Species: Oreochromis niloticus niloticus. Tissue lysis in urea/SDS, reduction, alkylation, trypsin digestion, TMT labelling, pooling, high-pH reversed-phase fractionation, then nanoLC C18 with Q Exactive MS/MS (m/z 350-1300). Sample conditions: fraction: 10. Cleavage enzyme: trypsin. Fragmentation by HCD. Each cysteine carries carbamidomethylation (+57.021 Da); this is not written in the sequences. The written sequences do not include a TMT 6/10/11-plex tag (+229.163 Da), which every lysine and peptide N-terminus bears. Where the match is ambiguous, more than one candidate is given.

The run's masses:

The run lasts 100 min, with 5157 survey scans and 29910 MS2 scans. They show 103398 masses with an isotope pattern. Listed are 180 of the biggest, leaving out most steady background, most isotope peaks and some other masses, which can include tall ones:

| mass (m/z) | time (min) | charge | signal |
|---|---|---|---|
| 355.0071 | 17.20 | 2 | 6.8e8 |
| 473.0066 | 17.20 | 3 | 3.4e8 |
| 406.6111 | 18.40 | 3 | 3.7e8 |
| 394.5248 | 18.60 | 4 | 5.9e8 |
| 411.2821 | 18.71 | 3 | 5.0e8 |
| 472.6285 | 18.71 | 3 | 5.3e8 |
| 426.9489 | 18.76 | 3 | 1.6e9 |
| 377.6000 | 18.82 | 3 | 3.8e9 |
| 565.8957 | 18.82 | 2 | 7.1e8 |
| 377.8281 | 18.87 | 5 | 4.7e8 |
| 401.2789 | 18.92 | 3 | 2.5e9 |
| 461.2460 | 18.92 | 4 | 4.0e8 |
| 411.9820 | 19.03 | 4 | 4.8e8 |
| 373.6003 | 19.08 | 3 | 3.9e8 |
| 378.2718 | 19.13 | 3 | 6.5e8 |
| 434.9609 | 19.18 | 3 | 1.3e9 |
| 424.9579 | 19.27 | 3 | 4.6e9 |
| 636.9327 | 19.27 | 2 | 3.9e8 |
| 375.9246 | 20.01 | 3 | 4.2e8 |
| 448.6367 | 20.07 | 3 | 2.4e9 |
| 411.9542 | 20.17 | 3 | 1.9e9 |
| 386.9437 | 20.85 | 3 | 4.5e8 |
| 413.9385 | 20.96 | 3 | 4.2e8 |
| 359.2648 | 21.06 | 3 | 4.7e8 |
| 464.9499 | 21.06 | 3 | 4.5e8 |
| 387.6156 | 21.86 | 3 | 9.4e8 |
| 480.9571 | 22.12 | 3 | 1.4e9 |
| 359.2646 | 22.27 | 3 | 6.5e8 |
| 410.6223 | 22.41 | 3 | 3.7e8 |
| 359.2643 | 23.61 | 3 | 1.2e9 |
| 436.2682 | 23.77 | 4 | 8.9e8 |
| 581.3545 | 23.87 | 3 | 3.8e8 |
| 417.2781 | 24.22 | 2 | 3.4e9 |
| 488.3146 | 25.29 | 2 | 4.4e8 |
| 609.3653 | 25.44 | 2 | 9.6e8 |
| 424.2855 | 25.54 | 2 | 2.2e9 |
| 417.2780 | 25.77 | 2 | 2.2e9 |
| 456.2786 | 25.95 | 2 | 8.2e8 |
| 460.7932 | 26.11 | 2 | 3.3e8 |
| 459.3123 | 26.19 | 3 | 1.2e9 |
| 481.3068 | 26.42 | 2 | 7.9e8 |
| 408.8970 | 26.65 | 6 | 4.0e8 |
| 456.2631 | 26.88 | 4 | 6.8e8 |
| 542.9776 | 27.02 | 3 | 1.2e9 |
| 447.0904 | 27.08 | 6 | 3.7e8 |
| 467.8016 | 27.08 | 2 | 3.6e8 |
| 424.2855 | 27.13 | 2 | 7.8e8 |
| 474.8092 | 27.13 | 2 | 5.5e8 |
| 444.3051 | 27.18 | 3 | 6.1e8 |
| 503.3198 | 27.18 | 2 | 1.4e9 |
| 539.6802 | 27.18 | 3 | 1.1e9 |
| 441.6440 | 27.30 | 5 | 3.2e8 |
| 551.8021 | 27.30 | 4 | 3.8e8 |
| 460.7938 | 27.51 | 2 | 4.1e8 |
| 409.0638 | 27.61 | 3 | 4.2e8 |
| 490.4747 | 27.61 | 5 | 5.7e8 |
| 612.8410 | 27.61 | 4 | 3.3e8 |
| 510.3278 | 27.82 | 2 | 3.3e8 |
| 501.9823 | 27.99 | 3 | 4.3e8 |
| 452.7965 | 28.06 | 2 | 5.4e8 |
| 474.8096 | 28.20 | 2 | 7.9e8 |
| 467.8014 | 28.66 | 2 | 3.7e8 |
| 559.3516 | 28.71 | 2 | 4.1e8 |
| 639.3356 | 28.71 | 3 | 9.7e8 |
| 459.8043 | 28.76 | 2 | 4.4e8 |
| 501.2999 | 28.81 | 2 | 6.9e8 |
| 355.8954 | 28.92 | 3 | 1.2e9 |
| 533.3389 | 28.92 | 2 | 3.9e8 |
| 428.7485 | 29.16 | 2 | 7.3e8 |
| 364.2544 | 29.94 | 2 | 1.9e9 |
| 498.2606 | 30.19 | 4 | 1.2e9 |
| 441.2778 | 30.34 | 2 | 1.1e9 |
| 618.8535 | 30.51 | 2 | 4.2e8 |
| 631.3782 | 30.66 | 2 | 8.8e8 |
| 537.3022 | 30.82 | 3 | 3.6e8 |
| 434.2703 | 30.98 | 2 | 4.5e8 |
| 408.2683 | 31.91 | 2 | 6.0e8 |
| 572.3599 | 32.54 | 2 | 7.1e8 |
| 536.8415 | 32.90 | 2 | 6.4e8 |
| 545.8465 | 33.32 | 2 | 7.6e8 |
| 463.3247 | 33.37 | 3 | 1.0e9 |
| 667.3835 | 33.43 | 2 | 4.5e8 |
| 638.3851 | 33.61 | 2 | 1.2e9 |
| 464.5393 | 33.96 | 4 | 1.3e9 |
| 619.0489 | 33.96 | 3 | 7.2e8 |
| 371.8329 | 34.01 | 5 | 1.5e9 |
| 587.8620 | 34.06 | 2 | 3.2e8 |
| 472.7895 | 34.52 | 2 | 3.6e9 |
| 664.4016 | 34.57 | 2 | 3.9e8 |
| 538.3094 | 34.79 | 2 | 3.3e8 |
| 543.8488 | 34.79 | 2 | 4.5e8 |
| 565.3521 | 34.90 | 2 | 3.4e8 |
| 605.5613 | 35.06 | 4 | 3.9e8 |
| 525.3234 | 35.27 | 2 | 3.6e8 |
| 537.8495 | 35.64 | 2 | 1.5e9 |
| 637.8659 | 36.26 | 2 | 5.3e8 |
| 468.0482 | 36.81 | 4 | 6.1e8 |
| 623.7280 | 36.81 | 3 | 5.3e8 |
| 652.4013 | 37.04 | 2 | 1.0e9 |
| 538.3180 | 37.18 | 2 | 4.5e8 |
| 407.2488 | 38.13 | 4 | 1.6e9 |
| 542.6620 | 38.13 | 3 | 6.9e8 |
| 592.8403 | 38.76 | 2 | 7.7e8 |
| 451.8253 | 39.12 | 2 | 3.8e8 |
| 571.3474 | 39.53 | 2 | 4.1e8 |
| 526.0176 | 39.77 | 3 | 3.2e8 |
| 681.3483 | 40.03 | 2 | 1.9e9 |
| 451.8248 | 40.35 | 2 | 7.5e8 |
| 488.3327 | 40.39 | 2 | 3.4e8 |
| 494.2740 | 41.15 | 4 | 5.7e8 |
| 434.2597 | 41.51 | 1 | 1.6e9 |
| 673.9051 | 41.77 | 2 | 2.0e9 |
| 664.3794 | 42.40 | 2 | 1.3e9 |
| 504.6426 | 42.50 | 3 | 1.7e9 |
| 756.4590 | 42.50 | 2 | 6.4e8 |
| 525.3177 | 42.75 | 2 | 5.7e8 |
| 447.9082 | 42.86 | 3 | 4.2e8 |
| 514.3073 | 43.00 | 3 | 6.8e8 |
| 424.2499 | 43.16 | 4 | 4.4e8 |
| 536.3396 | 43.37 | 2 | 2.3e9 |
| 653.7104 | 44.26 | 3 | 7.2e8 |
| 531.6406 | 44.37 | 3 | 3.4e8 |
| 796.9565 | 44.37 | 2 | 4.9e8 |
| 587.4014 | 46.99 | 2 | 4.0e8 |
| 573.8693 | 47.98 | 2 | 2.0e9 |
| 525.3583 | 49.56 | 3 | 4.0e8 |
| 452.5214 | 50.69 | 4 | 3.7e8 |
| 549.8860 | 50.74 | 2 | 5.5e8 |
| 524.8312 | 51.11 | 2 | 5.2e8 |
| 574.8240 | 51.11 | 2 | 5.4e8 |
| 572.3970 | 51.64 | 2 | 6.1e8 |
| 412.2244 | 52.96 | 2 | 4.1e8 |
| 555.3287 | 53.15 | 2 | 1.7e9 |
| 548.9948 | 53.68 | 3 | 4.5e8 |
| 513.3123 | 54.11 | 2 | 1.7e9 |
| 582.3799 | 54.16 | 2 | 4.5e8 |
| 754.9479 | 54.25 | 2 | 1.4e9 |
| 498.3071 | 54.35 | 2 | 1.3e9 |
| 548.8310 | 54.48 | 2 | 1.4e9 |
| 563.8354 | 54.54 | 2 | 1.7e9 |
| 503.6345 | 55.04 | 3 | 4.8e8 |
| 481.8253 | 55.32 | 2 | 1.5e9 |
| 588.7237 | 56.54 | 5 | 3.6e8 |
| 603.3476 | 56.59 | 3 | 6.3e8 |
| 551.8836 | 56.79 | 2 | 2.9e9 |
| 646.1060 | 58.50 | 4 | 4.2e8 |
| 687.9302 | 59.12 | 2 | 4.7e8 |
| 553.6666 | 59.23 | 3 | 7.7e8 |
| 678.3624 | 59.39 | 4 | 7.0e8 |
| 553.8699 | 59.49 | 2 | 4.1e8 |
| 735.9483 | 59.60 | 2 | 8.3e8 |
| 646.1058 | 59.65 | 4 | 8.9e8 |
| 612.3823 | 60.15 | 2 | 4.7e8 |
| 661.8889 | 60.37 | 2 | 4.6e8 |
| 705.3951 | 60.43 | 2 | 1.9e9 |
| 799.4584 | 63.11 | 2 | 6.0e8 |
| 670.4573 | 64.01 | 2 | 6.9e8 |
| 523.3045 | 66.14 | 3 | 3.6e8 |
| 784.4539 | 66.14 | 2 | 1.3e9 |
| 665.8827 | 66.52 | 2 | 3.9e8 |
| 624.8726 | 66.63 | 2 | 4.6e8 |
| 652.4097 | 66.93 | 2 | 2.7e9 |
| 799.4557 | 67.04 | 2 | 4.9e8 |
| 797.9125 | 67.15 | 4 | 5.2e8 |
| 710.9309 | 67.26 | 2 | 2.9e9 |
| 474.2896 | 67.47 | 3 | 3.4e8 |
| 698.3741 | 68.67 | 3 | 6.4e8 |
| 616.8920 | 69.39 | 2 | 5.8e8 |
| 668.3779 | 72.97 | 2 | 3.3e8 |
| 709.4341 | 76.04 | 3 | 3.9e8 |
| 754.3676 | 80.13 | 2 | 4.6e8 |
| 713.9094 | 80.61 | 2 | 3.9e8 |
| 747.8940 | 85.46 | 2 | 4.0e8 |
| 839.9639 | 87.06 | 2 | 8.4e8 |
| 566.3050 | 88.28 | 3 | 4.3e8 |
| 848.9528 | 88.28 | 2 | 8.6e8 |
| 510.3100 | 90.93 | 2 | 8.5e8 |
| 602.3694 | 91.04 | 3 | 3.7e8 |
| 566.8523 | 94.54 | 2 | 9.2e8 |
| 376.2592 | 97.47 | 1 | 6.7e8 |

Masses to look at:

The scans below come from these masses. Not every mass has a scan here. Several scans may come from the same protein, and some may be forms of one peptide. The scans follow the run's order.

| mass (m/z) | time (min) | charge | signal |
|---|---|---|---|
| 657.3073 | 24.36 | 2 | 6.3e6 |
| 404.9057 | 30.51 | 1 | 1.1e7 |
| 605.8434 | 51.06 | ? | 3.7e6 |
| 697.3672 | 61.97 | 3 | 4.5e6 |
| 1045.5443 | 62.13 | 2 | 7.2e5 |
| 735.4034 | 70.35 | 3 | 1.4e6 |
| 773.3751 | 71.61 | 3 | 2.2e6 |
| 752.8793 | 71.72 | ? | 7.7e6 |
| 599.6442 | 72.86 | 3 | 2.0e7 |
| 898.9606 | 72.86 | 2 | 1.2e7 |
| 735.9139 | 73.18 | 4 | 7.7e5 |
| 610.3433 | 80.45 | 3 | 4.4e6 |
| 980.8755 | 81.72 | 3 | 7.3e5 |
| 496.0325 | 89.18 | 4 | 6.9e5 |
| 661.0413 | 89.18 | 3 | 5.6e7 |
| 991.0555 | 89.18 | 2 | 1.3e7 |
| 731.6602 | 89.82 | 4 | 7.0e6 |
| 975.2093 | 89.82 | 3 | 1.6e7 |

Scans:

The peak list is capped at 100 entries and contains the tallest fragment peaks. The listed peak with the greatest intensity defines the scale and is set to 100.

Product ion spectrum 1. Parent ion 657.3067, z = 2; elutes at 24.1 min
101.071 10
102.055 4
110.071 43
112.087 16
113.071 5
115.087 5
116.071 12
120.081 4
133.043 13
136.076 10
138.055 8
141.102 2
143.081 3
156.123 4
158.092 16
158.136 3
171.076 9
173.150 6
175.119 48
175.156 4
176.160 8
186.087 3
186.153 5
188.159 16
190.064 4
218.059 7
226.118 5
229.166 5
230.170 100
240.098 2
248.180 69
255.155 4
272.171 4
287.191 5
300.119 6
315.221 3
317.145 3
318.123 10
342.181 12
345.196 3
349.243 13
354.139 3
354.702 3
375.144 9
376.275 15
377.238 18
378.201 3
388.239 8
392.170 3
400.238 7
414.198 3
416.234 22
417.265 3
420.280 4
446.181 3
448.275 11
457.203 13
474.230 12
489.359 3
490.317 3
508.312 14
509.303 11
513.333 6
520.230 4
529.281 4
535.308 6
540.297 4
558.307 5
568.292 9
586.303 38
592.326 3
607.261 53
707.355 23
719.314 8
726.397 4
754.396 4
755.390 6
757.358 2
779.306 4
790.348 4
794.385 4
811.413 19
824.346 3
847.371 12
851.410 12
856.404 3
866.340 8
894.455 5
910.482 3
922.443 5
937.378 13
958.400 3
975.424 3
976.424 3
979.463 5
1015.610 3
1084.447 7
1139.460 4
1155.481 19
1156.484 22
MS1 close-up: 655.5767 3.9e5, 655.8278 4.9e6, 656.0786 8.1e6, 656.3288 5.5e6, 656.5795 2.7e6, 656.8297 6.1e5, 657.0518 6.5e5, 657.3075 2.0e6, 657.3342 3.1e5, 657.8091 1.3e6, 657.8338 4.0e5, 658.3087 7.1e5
Candidates, best first: {"FASGDSGAGCR": "near certain"}
From: Tripeptidyl-peptidase 1 (TPP1, A0A669D741)
Peak labels: 112.087 immonium R-NH3 | 120.081 immonium F | 133.043 immonium C(cam) | 158.092 y1-NH3 | 175.119 y1 | 186.087 internal GAG | 230.170 tag ion | 318.123 y2-NH3 | 349.243 a1 | 375.144 y3-NH3 | 377.238 b1 | 392.170 y3 | 420.280 a2 | 446.181 y4-NH3 | 448.275 b2 | 520.230 y5 | 535.308 b3 | 592.326 b4 | 607.261 y6 | 707.355 b5 | 779.306 y8 | 794.385 b6 | 851.410 b7 | 866.340 y9 | 894.455 a8 | 922.443 b8 | 937.378 y10 | 979.463 b9

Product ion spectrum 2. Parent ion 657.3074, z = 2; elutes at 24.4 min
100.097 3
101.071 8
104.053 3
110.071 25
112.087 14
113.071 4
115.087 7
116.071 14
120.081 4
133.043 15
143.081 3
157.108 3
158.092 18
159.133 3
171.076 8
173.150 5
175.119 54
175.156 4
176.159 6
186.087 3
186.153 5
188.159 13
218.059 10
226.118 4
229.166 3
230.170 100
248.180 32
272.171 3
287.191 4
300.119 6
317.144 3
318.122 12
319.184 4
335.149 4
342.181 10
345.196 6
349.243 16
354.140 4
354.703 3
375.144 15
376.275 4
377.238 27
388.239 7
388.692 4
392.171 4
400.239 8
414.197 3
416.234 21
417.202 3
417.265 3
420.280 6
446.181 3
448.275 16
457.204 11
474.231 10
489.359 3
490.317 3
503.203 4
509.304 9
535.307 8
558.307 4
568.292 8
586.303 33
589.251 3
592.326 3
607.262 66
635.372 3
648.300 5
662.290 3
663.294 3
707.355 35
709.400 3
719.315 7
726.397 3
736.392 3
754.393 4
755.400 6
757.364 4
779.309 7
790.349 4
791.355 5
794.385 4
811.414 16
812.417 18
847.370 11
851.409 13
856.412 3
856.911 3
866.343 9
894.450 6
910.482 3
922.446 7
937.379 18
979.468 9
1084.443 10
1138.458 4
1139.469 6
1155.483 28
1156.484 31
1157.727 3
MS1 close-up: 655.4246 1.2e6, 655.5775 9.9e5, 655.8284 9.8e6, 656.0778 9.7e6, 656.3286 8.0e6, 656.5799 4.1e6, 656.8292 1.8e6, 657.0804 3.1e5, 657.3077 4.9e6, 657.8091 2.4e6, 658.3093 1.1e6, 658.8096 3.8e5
The same precursor as scan 1 and at about the same time. The peaks in common include that scan's b8, b9, y1, y3, y6, y8, y9 and y10.
Candidates, best first: {"FASGDSGAGCR": "near certain"}
From: Tripeptidyl-peptidase 1 (TPP1, A0A669D741)
Peak labels: 112.087 immonium R-NH3 | 120.081 immonium F | 133.043 immonium C(cam) | 157.108 y1-H2O | 158.092 y1-NH3 | 175.119 y1 | 186.087 internal GAG | 230.170 tag ion | 318.122 y2-NH3 | 335.149 y2 | 349.243 a1 | 375.144 y3-NH3 | 377.238 b1 | 392.171 y3 | 420.280 a2 | 446.181 y4-NH3 | 448.275 b2 | 503.203 y5-NH3 | 535.307 b3 | 589.251 y6-H2O | 592.326 b4 | 607.262 y6 | 648.300 prec-H2O++ | 707.355 b5 | 779.309 y8 | 794.385 b6 | 851.409 b7 | 866.343 y9 | 894.450 a8 | 922.446 b8 | 937.379 y10 | 979.468 b9

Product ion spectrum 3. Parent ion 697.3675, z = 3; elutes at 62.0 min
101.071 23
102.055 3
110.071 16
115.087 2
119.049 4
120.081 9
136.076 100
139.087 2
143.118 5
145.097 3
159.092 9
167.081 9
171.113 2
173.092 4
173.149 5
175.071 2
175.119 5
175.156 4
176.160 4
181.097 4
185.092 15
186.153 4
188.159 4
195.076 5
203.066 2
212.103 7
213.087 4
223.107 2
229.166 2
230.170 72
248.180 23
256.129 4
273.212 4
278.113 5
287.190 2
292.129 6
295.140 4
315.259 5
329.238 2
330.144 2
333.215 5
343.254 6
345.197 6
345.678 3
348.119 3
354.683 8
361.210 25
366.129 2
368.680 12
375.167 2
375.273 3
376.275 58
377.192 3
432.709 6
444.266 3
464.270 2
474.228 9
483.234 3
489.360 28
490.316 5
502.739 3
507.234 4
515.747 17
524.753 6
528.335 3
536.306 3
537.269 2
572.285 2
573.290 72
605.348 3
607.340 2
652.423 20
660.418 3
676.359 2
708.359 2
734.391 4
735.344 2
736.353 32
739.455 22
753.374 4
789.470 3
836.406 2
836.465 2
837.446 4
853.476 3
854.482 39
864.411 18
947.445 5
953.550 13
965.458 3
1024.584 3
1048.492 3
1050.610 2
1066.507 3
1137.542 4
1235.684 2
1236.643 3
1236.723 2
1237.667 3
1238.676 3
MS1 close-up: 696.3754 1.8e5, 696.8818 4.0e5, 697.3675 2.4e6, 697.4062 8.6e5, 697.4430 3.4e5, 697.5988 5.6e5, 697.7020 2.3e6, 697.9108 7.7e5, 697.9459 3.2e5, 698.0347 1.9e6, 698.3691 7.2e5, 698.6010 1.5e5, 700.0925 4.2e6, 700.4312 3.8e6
Candidates, best first: {"MPDYQTTAVN[Deamidated]SYLK": "near certain"}
From: Tripeptidyl-peptidase 1 (TPP1, A0A669D741)
Peak labels: 101.071 immonium Q | 136.076 immonium Y | 143.118 internal AV-CO | 145.097 internal TA-CO | 171.113 internal AV | 173.092 internal TA | 175.071 internal N[Deamidated]S-CO | 185.092 internal PD-CO | 203.066 internal N[Deamidated]S | 213.087 internal PD | 230.170 tag ion | 292.129 internal YQ | 333.215 a1 | 348.119 internal N[Deamidated]SY-H2O | 361.210 b1 | 366.129 internal N[Deamidated]SY | 376.275 y1 | 489.360 y2 | 573.290 b3 | 652.423 y3 | 708.359 a4 | 736.353 b4 | 739.455 y4 | 836.465 y5-H2O | 854.482 y5 | 864.411 b5 | 947.445 b6-H2O | 953.550 y6 | 965.458 b6 | 1024.584 y7 | 1048.492 b7-H2O | 1066.507 b7 | 1137.542 b8

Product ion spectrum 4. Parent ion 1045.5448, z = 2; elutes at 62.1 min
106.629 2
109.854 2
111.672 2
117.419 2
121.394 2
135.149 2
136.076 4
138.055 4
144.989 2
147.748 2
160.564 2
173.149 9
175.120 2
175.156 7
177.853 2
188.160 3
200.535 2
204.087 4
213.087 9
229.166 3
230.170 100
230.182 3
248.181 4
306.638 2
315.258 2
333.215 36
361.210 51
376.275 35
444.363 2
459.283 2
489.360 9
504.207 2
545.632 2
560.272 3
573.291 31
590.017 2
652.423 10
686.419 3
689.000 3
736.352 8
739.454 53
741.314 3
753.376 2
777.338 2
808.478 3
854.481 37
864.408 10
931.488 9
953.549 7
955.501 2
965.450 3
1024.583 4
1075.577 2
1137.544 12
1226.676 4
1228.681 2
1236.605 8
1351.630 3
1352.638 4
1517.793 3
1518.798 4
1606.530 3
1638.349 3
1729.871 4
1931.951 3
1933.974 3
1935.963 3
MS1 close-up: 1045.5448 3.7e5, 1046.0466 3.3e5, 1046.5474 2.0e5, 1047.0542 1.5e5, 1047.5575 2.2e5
The same neutral mass as scan 3, in a different charge state and at about the same time. Shared peaks include scan 3's b8, y1, y2, y3, y4, y5, y6 and y7.
Candidates, best first: {"MPDYQTTAVN[Deamidated]SYLK": "near certain"}
From: Tripeptidyl-peptidase 1 (TPP1, A0A669D741)
Peak labels: 136.076 immonium Y | 213.087 internal PD | 230.170 tag ion | 333.215 a1 | 361.210 b1 | 376.275 y1 | 489.360 y2 | 504.207 internal PDYQ | 573.291 b3 | 652.423 y3 | 736.352 b4 | 739.454 y4 | 854.481 y5 | 864.408 b5 | 953.549 y6 | 965.450 b6 | 1024.583 y7 | 1137.544 b8 | 1226.676 y9 | 1236.605 b9 | 1351.630 b10 | 1352.638 b10 M+1 | 1517.793 y11 | 1518.798 y11 M+1 | 1729.871 y13

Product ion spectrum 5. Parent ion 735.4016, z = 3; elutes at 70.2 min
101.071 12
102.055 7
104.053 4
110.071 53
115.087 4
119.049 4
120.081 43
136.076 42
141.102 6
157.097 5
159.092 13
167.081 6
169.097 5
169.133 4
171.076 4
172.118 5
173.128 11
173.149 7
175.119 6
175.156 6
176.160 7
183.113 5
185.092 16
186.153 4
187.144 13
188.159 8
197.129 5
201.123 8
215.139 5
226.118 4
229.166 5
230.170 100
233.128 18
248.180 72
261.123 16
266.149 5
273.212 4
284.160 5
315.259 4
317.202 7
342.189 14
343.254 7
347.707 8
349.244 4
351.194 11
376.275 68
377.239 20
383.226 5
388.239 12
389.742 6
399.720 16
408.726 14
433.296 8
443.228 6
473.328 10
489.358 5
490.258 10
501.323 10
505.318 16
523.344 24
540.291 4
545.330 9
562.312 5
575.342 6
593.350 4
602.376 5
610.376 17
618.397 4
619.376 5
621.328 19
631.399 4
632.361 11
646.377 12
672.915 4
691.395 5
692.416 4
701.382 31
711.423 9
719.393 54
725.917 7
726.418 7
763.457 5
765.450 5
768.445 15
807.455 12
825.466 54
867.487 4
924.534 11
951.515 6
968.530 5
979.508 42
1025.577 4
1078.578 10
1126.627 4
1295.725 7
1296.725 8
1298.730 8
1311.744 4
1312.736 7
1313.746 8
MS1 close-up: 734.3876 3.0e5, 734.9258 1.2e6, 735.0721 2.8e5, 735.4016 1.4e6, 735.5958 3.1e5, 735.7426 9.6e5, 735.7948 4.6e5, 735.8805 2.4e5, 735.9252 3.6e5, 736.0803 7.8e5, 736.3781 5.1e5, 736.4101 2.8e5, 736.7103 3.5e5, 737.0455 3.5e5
Candidates, best first: {"FPASSPYVTTVGGTSFK": "near certain"}
From: Tripeptidyl-peptidase 1 (TPP1, A0A669D741)
Peak labels: 120.081 immonium F | 136.076 immonium Y | 230.170 tag ion | 349.244 a1 | 376.275 y1 | 377.239 b1 | 523.344 y2 | 545.330 b3 | 593.350 y3-NH3 | 610.376 y3 | 632.361 b4 | 691.395 a5 | 701.382 b5-H2O | 711.423 y4 | 719.393 b5 | 768.445 y5 | 807.455 y6-H2O | 825.466 y6 | 924.534 y7 | 951.515 a7 | 979.508 b7 | 1025.577 y8 | 1078.578 b8 | 1126.627 y9

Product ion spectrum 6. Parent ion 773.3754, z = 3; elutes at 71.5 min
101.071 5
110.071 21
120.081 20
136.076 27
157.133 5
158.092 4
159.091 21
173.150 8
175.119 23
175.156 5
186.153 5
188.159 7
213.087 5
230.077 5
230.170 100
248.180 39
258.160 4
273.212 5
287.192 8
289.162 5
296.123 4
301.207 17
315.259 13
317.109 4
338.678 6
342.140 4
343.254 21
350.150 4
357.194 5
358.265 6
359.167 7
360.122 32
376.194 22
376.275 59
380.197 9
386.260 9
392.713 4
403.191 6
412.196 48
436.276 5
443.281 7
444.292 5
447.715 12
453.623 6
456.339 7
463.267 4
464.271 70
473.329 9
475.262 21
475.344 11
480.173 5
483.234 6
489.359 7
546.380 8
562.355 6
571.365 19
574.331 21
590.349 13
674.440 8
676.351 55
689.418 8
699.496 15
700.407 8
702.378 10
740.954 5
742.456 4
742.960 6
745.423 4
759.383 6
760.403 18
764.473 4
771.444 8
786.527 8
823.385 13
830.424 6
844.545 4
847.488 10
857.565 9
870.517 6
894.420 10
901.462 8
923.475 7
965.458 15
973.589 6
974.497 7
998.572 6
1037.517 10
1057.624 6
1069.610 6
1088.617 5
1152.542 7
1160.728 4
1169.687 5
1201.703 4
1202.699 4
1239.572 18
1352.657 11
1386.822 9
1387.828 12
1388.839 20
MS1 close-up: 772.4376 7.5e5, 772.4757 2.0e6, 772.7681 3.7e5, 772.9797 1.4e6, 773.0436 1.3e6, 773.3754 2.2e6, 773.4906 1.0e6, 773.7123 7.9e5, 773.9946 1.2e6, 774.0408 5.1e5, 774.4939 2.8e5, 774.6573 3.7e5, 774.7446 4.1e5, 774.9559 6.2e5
Candidates, best first: {"AYPDM[Oxidation]AALSDNYWVVSNR selected as M+1": "near certain"}
From: Tripeptidyl-peptidase 1 (TPP1, A0A669D741)
Peak labels: 136.076 immonium Y | 158.092 y1-NH3 | 159.091 immonium W | 175.119 y1 | 230.170 tag ion | 273.212 a1 | 289.162 y2 | 301.207 b1 | 317.109 internal SDN | 359.167 y3-NH3 | 360.122 internal PDM[Oxidation] | 376.194 y3 | 436.276 a2 | 464.271 b2 | 475.262 y4 | 480.173 internal SDNY | 574.331 y5 | 676.351 b4 | 759.383 b5-CH4SO | 760.403 y6 | 823.385 b5 | 830.424 b6-CH4SO | 894.420 b6 | 901.462 b7-CH4SO | 923.475 y7 | 965.458 b7 | 1037.517 y8 | 1152.542 y9 | 1239.572 y10 | 1352.657 y11

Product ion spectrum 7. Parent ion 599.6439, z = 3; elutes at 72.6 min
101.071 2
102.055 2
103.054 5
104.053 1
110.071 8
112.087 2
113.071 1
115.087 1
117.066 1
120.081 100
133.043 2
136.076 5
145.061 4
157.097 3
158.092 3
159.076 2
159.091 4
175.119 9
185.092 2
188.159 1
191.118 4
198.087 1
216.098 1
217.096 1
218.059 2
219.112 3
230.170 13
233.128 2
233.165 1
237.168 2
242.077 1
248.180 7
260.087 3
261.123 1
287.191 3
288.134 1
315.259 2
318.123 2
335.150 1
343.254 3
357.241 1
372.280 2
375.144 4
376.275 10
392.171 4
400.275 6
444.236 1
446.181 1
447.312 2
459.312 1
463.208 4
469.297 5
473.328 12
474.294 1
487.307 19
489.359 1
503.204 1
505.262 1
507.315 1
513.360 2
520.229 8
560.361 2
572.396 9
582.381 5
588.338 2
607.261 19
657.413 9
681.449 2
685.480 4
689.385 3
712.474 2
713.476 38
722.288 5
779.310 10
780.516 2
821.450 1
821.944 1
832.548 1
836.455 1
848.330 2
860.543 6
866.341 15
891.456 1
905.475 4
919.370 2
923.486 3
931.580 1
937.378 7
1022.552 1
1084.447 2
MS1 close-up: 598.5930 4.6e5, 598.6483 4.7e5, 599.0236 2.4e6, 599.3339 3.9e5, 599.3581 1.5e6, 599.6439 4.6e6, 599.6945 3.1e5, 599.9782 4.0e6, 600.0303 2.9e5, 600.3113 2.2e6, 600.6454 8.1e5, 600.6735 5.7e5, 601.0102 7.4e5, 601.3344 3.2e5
Compared with scan 2, this peptide measures about 483.31 Da heavier. Shared peaks include that scan's y1, y2, y3, y6, y8, y9 and y10. Moved by the same mass: that scan's b1 to 860.543 (b6 here), b2 to 931.580 (b7 here).
Candidates, best first: {"GISLLFASGDSGAGCR": "near certain"}
From: Tripeptidyl-peptidase 1 (TPP1, A0A669D741)
Peak labels: 112.087 immonium R-NH3 | 117.066 internal SG-CO | 120.081 immonium F | 133.043 immonium C(cam) | 145.061 internal SG | 158.092 y1-NH3 | 159.076 internal AS | 175.119 y1 | 191.118 internal FA-CO | 198.087 internal ASG-H2O | 216.098 internal ASG | 218.059 internal GC | 219.112 internal FA | 230.170 tag ion | 242.077 internal SGD-H2O | 260.087 internal SGD | 287.191 b1 | 318.123 y2-NH3 | 335.150 y2 | 372.280 a2 | 375.144 y3-NH3 | 392.171 y3 | 400.275 b2 | 446.181 y4-NH3 | 459.312 a3 | 463.208 y4 | 469.297 b3-H2O | 487.307 b3 | 503.204 y5-NH3 | 520.229 y5 | 582.381 b4-H2O | 607.261 y6 | 685.480 a5 | 713.476 b5 | 722.288 y7 | 779.310 y8 | 832.548 a6 | 848.330 y9-H2O | 860.543 b6 | 866.341 y9 | 919.370 y10-H2O | 931.580 b7 | 937.378 y10 | 1084.447 y11

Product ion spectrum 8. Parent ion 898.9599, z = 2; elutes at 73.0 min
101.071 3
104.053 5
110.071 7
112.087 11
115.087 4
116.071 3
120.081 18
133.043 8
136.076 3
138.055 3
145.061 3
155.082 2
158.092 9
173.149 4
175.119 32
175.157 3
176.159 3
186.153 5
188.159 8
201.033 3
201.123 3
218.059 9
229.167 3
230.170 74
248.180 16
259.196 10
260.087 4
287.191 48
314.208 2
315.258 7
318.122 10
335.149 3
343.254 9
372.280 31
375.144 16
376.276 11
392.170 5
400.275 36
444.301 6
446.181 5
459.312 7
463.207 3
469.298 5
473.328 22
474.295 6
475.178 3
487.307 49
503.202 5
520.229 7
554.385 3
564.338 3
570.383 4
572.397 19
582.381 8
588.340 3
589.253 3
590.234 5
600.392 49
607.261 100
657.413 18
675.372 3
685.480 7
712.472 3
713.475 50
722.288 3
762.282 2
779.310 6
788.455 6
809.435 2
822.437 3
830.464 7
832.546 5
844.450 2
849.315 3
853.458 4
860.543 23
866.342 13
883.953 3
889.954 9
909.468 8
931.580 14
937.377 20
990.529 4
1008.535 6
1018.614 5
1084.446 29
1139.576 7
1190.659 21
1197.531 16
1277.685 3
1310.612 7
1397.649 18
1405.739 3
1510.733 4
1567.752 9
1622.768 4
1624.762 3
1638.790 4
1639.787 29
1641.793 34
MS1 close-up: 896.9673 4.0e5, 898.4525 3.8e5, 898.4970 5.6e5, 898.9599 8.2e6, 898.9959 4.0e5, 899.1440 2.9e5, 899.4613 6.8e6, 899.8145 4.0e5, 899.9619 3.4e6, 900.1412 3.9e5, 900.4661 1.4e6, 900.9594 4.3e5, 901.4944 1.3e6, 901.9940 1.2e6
The same neutral mass as scan 7, in a different charge state and at about the same time. Recurring here: scan 7's y4, y5, y6, y7, y8, y9, y10 and y11.
Candidates, best first: {"GISLLFASGDSGAGCR": "near certain"}
From: Tripeptidyl-peptidase 1 (TPP1, A0A669D741)
Peak labels: 112.087 immonium R-NH3 | 120.081 immonium F | 133.043 immonium C(cam) | 145.061 internal SG | 158.092 y1-NH3 | 175.119 y1 | 201.123 internal IS | 218.059 internal GC | 230.170 tag ion | 259.196 a1 | 260.087 internal SGD | 287.191 b1 | 314.208 internal ISL | 318.122 y2-NH3 | 335.149 y2 | 372.280 a2 | 375.144 y3-NH3 | 392.170 y3 | 400.275 b2 | 446.181 y4-NH3 | 459.312 a3 | 463.207 y4 | 469.298 b3-H2O | 487.307 b3 | 503.202 y5-NH3 | 520.229 y5 | 572.397 a4 | 582.381 b4-H2O | 589.253 y6-H2O | 590.234 y6-NH3 | 600.392 b4 | 607.261 y6 | 685.480 a5 | 713.475 b5 | 722.288 y7 | 762.282 y8-NH3 | 779.310 y8 | 832.546 a6 | 849.315 y9-NH3 | 860.543 b6 | 866.342 y9 | 889.954 prec-H2O++ | 931.580 b7 | 937.377 y10 | 1018.614 b8 | 1084.446 y11 | 1190.659 b10 | 1197.531 y12 | 1277.685 b11 | 1310.612 y13 | 1397.649 y14 | 1405.739 b13 | 1510.733 y15
Apparently also in the isolation window: IMNSFSVMPSPK (2+), giving 376.276 y1 | 473.328 y2 | 474.295 b2 | 588.340 b3 | 657.413 y4 | 675.372 b4 | 788.455 y5 | 822.437 b5 | 909.468 b6 | 1008.535 b7 | 1139.576 b8

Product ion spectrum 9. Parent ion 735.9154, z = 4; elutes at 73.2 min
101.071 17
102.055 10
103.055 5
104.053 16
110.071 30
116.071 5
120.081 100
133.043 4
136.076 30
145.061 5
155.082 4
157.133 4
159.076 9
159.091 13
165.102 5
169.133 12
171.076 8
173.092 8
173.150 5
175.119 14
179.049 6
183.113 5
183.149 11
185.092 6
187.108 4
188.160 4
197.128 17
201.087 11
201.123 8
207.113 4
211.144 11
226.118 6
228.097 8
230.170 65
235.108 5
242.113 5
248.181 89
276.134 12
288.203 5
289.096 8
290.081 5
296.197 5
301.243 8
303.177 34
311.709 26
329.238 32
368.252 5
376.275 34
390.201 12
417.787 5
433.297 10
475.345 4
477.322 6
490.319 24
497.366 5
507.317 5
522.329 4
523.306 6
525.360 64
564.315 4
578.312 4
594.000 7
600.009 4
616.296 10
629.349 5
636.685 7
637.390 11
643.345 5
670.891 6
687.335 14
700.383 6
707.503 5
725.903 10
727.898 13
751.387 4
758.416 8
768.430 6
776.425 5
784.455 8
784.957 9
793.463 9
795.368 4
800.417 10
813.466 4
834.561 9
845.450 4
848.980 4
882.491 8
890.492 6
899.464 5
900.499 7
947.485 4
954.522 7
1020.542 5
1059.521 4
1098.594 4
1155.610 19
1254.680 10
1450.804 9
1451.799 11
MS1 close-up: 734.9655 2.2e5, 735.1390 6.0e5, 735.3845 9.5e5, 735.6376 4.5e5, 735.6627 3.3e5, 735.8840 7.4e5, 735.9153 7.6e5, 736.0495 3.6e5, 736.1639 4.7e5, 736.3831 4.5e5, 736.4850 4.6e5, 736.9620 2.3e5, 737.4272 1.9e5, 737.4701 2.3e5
Candidates, best first: {"VPVPLVSGTSASTPVVGGM[Oxidation]LSLINDQR selected as M+1": "likely", "VPVPLVSGTSASTP[Oxidation]VVGGMLSLINDQR selected as M+1": "long shot"}
Same sequence; the site is what is uncertain.
From: Tripeptidyl-peptidase 1 (TPP1, A0A669D741), if the peptide is right
Peak labels for the first candidate: 101.071 immonium Q | 104.053 immonium M | 175.119 y1 | 230.170 tag ion | 301.243 a1 | 303.177 y2 | 329.238 b1 | 497.366 a3 | 525.360 b3 | 758.416 y6 | 834.561 b6 | 845.450 y7 | 1098.594 y10-CH4SO | 1155.610 y11-CH4SO | 1254.680 y12-CH4SO | 1450.804 y14-CH4SO | 1451.799 y14-CH4SO M+1

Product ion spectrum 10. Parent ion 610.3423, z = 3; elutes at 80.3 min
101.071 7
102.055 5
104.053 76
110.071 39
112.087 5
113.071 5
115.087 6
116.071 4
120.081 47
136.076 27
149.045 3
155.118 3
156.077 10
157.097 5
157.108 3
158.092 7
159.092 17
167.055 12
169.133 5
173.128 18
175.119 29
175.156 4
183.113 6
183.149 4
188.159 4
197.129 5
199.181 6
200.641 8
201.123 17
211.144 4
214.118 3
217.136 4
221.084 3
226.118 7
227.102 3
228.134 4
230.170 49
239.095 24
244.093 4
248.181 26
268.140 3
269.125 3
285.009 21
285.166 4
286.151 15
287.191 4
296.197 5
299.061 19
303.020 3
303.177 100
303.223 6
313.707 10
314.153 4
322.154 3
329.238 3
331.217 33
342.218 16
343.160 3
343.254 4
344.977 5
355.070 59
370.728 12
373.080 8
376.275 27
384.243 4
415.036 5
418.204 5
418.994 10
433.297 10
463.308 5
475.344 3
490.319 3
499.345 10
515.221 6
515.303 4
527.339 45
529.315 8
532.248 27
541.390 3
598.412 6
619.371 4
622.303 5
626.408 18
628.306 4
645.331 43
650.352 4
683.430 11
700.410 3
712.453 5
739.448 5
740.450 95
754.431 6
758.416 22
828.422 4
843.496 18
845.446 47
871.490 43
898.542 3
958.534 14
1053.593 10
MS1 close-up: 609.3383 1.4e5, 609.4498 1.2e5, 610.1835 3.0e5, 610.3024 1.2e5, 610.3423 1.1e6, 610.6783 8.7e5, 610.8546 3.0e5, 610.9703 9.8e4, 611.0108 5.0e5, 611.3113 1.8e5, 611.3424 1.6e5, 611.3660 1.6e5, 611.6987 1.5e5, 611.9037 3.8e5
Candidates, best first: {"TPVVGGMLSLINDQR": "near certain"}
From: Tripeptidyl-peptidase 1 (TPP1, A0A669D741)
Peak labels: 101.071 immonium Q | 104.053 immonium M | 112.087 immonium R-NH3 | 157.097 internal VG | 157.108 y1-H2O | 158.092 y1-NH3 | 169.133 internal PV-CO | 173.128 internal LS-CO | 175.119 y1 | 183.113 internal LS-H2O | 197.129 internal PV | 201.123 internal LS | 214.118 internal VGG | 228.134 internal IN | 230.170 tag ion | 244.093 internal DQ | 285.166 y2-H2O | 286.151 y2-NH3 | 296.197 internal PVV | 303.177 y2 | 303.223 a1 | 331.217 b1 | 343.160 internal IND | 418.204 y3 | 499.345 a3 | 515.221 y4-NH3 | 527.339 b3 | 532.248 y4 | 598.412 a4 | 626.408 b4 | 628.306 y5-NH3 | 645.331 y5 | 683.430 b5 | 712.453 a6 | 740.450 b6 | 758.416 y6 | 828.422 y7-NH3 | 843.496 a7 | 845.446 y7 | 871.490 b7 | 958.534 y8 | 1053.593 b9-H2O

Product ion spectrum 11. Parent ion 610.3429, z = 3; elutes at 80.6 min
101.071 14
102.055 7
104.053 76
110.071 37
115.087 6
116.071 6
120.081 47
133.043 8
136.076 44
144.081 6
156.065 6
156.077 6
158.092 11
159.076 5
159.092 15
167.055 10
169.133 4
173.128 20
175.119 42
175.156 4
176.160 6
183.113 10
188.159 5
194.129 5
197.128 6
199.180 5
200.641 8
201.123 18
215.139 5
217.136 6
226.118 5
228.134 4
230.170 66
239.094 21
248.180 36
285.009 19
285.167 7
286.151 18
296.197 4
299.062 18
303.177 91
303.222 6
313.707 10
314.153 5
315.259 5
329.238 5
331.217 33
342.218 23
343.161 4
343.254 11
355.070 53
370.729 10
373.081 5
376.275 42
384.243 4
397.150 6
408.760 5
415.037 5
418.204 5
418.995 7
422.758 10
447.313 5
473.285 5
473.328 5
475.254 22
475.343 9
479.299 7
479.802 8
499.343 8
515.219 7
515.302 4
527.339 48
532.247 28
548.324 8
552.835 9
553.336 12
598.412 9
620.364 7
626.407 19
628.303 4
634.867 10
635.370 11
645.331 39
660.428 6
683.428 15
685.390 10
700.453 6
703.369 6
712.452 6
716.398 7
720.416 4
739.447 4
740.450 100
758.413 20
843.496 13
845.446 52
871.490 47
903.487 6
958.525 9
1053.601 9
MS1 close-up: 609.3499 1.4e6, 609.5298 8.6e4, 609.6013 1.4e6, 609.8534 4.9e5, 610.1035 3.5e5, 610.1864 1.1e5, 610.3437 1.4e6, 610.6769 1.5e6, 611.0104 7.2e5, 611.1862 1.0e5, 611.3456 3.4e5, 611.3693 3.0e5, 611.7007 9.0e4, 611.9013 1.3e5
The same precursor as scan 10 and at about the same time. Shared peaks include scan 10's y1, y2, y3, y4, y5, y6, y7 and y8.
Candidates, best first: {"TPVVGGMLSLINDQR": "near certain"}
From: Tripeptidyl-peptidase 1 (TPP1, A0A669D741)
Peak labels: 101.071 immonium Q | 104.053 immonium M | 158.092 y1-NH3 | 169.133 internal PV-CO | 173.128 internal LS-CO | 175.119 y1 | 183.113 internal LS-H2O | 197.128 internal PV | 201.123 internal LS | 228.134 internal IN | 230.170 tag ion | 285.167 y2-H2O | 286.151 y2-NH3 | 296.197 internal PVV | 303.177 y2 | 303.222 a1 | 331.217 b1 | 343.161 internal IND | 418.204 y3 | 499.343 a3 | 515.219 y4-NH3 | 527.339 b3 | 532.247 y4 | 598.412 a4 | 626.407 b4 | 628.303 y5-NH3 | 645.331 y5 | 683.428 b5 | 712.452 a6 | 740.450 b6 | 758.413 y6 | 843.496 a7 | 845.446 y7 | 871.490 b7 | 958.525 y8 | 1053.601 b9-H2O

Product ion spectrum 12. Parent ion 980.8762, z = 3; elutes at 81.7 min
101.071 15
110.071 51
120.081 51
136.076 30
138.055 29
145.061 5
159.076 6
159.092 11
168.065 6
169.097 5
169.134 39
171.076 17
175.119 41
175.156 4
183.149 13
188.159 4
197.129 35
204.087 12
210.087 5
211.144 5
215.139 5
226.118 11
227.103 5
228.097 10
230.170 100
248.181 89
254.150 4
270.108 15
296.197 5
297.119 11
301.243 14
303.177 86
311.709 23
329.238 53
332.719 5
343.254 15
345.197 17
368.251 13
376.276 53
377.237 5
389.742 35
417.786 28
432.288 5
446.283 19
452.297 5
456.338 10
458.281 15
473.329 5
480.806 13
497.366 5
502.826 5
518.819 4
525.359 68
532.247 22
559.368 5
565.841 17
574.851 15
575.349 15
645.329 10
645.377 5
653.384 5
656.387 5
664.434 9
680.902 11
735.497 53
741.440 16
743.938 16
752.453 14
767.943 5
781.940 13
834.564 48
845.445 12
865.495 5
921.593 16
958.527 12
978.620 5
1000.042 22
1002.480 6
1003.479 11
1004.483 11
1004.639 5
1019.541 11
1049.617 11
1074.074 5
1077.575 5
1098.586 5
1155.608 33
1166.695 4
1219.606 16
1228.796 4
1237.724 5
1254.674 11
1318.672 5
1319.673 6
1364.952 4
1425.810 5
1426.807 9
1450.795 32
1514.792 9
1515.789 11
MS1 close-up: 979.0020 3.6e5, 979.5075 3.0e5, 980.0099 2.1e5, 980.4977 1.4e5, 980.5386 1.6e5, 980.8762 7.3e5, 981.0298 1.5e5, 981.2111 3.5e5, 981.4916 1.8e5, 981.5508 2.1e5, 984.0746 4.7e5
Candidates, best first: {"VPVPLVSGTSASTPVVGGM[Oxidation]LSLINDQR selected as M+1": "near certain"}
From: Tripeptidyl-peptidase 1 (TPP1, A0A669D741)
Peak labels: 101.071 immonium Q | 175.119 y1 | 230.170 tag ion | 296.197 internal PVV | 301.243 a1 | 303.177 y2 | 329.238 b1 | 497.366 a3 | 525.359 b3 | 532.247 y4 | 645.329 y5 | 735.497 b5 | 834.564 b6 | 845.445 y7 | 921.593 b7 | 958.527 y8 | 978.620 b8 | 1098.586 y10-CH4SO | 1155.608 y11-CH4SO | 1166.695 b10 | 1219.606 y11 | 1237.724 b11 | 1254.674 y12-CH4SO | 1318.672 y12 | 1319.673 y12 M+1 | 1425.810 b13 | 1426.807 b13 M+1 | 1450.795 y14-CH4SO | 1514.792 y14 | 1515.789 y14 M+1

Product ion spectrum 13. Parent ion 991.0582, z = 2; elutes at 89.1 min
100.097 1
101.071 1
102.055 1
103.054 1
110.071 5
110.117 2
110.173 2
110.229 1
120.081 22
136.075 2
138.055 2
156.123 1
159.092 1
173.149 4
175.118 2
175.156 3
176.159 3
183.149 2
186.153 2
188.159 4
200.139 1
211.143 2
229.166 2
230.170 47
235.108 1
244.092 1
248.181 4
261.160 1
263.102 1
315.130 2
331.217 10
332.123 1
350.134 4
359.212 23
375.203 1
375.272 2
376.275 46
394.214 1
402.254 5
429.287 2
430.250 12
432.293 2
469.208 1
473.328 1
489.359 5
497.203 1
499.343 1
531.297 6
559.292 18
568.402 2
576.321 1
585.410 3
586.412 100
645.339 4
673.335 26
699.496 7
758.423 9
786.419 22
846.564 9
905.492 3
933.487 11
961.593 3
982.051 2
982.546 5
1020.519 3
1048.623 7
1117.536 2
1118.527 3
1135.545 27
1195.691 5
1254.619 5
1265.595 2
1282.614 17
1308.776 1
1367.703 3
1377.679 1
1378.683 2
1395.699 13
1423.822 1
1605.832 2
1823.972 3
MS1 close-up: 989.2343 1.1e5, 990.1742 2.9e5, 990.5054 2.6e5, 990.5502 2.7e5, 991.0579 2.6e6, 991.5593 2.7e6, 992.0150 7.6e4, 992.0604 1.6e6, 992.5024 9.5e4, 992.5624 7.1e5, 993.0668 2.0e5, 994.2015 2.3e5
Candidates, best first: {"EAENLFSDFIPLK": "near certain"}
From: Proteasome activator complex subunit 2 (PSME2, I3JHK6)
Peak labels: 102.055 immonium E | 120.081 immonium F | 183.149 internal IP-CO | 211.143 internal IP | 230.170 tag ion | 235.108 internal FS | 244.092 internal EN | 261.160 internal LF | 263.102 internal DF | 315.130 internal AEN | 331.217 a1 | 332.123 internal FSD-H2O | 350.134 internal FSD | 359.212 b1 | 375.203 internal NLF | 376.275 y1 | 402.254 a2 | 430.250 b2 | 489.359 y2 | 497.203 internal FSDF | 531.297 a3 | 559.292 b3 | 568.402 y3-H2O | 586.412 y3 | 645.339 a4 | 673.335 b4 | 699.496 y4 | 758.423 a5 | 786.419 b5 | 846.564 y5 | 905.492 a6 | 933.487 b6 | 961.593 y6 | 982.051 prec-H2O++ | 982.546 prec-NH3++ | 1020.519 b7 | 1048.623 y7 | 1117.536 b8-H2O | 1118.527 b8-NH3 | 1135.545 b8 | 1195.691 y8 | 1254.619 a9 | 1265.595 b9-NH3 | 1282.614 b9 | 1308.776 y9 | 1367.703 a10 | 1377.679 b10-H2O | 1378.683 b10-NH3 | 1395.699 b10 | 1605.832 b12

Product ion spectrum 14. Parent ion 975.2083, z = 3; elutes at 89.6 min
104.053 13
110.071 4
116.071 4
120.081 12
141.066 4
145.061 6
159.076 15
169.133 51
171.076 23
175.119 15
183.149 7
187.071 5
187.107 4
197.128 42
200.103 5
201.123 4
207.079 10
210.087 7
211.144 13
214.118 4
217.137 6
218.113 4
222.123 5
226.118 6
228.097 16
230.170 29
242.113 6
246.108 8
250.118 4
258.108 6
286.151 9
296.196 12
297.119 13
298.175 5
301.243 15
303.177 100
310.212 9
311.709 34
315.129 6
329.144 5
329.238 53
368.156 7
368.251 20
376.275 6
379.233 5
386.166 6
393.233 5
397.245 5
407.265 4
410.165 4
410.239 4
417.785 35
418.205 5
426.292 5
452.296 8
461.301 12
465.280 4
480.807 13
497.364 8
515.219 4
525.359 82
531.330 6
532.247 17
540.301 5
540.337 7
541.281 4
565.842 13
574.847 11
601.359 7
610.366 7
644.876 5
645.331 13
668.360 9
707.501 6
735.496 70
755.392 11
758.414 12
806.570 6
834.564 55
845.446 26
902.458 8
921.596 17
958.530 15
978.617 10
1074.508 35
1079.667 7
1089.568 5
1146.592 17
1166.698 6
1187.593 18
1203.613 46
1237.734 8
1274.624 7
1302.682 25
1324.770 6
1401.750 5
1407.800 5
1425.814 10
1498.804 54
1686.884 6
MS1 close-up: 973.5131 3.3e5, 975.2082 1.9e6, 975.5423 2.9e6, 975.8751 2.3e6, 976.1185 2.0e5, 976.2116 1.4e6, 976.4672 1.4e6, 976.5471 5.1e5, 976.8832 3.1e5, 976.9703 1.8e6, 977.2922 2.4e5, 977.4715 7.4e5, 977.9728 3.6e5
Against scan 11, the neutral mass is about 1094.60 Da heavier. Recurring here: that scan's y1, y2, y3, y4, y5, y6, y7 and y8. Moved by the same mass: that scan's b1 to 1425.814 (b13 here).
Candidates, best first: {"VPVPLVSGTSASTPVVGGMLSLINDQR": "near certain"}
From: Tripeptidyl-peptidase 1 (TPP1, A0A669D741)
Peak labels: 104.053 immonium M | 141.066 internal GT-H2O | 145.061 internal SG | 159.076 internal GT | 169.133 internal PV-CO | 175.119 y1 | 183.149 internal PL-CO | 187.107 internal VS | 197.128 internal PV | 201.123 internal LS | 211.144 internal PL | 214.118 internal VGG | 228.097 internal SGT-H2O | 230.170 tag ion | 246.108 internal SGT | 286.151 y2-NH3 | 296.196 internal PVV | 298.175 internal TPV | 301.243 a1 | 303.177 y2 | 310.212 internal VPL | 329.238 b1 | 397.245 internal PLVS | 407.265 internal PVPL | 410.239 internal PVVGG | 418.205 y3 | 426.292 b2 | 497.364 a3 | 515.219 y4-NH3 | 525.359 b3 | 532.247 y4 | 541.281 internal PVVGGM | 645.331 y5 | 707.501 a5 | 735.496 b5 | 758.414 y6 | 806.570 a6 | 834.564 b6 | 845.446 y7 | 921.596 b7 | 958.530 y8 | 978.617 b8 | 1079.667 b9 | 1089.568 y9 | 1146.592 y10 | 1166.698 b10 | 1203.613 y11 | 1237.734 b11 | 1302.682 y12 | 1324.770 b12 | 1401.750 y13 | 1407.800 b13-H2O | 1425.814 b13 | 1498.804 y14 | 1686.884 y16

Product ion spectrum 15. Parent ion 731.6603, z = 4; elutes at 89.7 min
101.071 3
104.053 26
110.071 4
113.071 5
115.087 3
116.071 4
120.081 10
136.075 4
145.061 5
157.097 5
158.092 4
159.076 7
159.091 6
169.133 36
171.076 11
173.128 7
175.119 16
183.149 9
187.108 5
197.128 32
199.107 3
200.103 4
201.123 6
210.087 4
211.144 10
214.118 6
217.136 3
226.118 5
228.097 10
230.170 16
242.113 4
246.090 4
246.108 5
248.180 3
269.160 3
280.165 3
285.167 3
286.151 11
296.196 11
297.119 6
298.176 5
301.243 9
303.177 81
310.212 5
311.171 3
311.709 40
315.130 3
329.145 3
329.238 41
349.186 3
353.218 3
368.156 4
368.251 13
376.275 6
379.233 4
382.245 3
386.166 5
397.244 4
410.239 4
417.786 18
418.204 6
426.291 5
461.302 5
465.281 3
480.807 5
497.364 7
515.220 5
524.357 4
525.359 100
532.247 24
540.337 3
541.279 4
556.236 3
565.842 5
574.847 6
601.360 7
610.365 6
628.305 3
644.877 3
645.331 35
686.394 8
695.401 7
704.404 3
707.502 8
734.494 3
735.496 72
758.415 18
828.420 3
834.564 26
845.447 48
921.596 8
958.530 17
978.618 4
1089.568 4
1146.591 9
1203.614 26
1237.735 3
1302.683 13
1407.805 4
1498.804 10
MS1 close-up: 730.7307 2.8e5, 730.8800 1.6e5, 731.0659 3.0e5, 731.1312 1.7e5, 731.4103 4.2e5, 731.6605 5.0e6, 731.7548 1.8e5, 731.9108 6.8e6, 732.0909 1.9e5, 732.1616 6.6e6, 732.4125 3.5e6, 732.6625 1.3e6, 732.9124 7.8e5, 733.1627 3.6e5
Same neutral mass as scan 14, in a different charge state and at about the same time. The peaks in common include scan 14's y6, y7, y8, y9, y10, y11, y12 and y14.
Candidates, best first: {"VPVPLVSGTSASTPVVGGMLSLINDQR": "near certain"}
From: Tripeptidyl-peptidase 1 (TPP1, A0A669D741)
Peak labels: 101.071 immonium Q | 104.053 immonium M | 145.061 internal SG | 157.097 internal VG | 158.092 y1-NH3 | 159.076 internal GT | 169.133 internal PV-CO | 173.128 internal LS-CO | 175.119 y1 | 183.149 internal PL-CO | 187.108 internal VS | 197.128 internal PV | 199.107 internal TP | 201.123 internal LS | 211.144 internal PL | 214.118 internal VGG | 228.097 internal SGT-H2O | 230.170 tag ion | 246.090 internal GGM | 246.108 internal SGT | 280.165 internal TPV-H2O | 285.167 y2-H2O | 286.151 y2-NH3 | 296.196 internal PVV | 298.176 internal TPV | 301.243 a1 | 303.177 y2 | 310.212 internal VPL | 329.238 b1 | 353.218 internal PVVG | 397.244 internal PLVS | 410.239 internal PVVGG | 418.204 y3 | 426.291 b2 | 497.364 a3 | 515.220 y4-NH3 | 525.359 b3 | 532.247 y4 | 541.279 internal PVVGGM | 628.305 y5-NH3 | 645.331 y5 | 707.502 a5 | 735.496 b5 | 758.415 y6 | 828.420 y7-NH3 | 834.564 b6 | 845.447 y7 | 921.596 b7 | 958.530 y8 | 978.618 b8 | 1089.568 y9 | 1146.591 y10 | 1203.614 y11 | 1237.735 b11 | 1302.683 y12 | 1407.805 b13-H2O | 1498.804 y14

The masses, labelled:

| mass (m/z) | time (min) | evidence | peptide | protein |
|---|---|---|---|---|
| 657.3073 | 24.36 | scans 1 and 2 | FASGDSGAGCR | TPP1 |
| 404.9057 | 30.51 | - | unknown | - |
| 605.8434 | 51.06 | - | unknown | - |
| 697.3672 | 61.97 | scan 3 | MPDYQTTAVN[Deamidated]SYLK | TPP1 |
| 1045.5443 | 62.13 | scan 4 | MPDYQTTAVN[Deamidated]SYLK | TPP1 |
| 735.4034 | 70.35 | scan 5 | FPASSPYVTTVGGTSFK | TPP1 |
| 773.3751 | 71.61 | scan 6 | AYPDM[Oxidation]AALSDNYWVVSNR selected as M+1 | TPP1 |
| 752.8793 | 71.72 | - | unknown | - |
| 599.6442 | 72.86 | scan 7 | GISLLFASGDSGAGCR | TPP1 |
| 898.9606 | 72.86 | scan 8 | GISLLFASGDSGAGCR | TPP1 |
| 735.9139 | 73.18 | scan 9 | VPVPLVSGTSASTPVVGGM[Oxidation]LSLINDQR selected as M+1 (uncertain) | TPP1, if the peptide is right |
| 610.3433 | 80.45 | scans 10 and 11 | TPVVGGMLSLINDQR | TPP1 |
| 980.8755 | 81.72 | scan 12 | VPVPLVSGTSASTPVVGGM[Oxidation]LSLINDQR selected as M+1 | TPP1 |
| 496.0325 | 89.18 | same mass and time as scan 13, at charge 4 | EAENLFSDFIPLK | PSME2 |
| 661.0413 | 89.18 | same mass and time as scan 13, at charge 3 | EAENLFSDFIPLK | PSME2 |
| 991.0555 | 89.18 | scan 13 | EAENLFSDFIPLK | PSME2 |
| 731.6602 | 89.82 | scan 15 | VPVPLVSGTSASTPVVGGMLSLINDQR | TPP1 |
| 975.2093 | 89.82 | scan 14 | VPVPLVSGTSASTPVVGGMLSLINDQR | TPP1 |

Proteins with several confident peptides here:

- Scans 1, 2, 3, 4, 5, 6, 7, 8, 10, 11, 12, 14 and 15: 7 peptides of Tripeptidyl-peptidase 1 (TPP1, A0A669D741). These scans cover residues 352-367, 379-395, 419-432 and 448-492 of its 563 residues. Scan 9 may belong here too.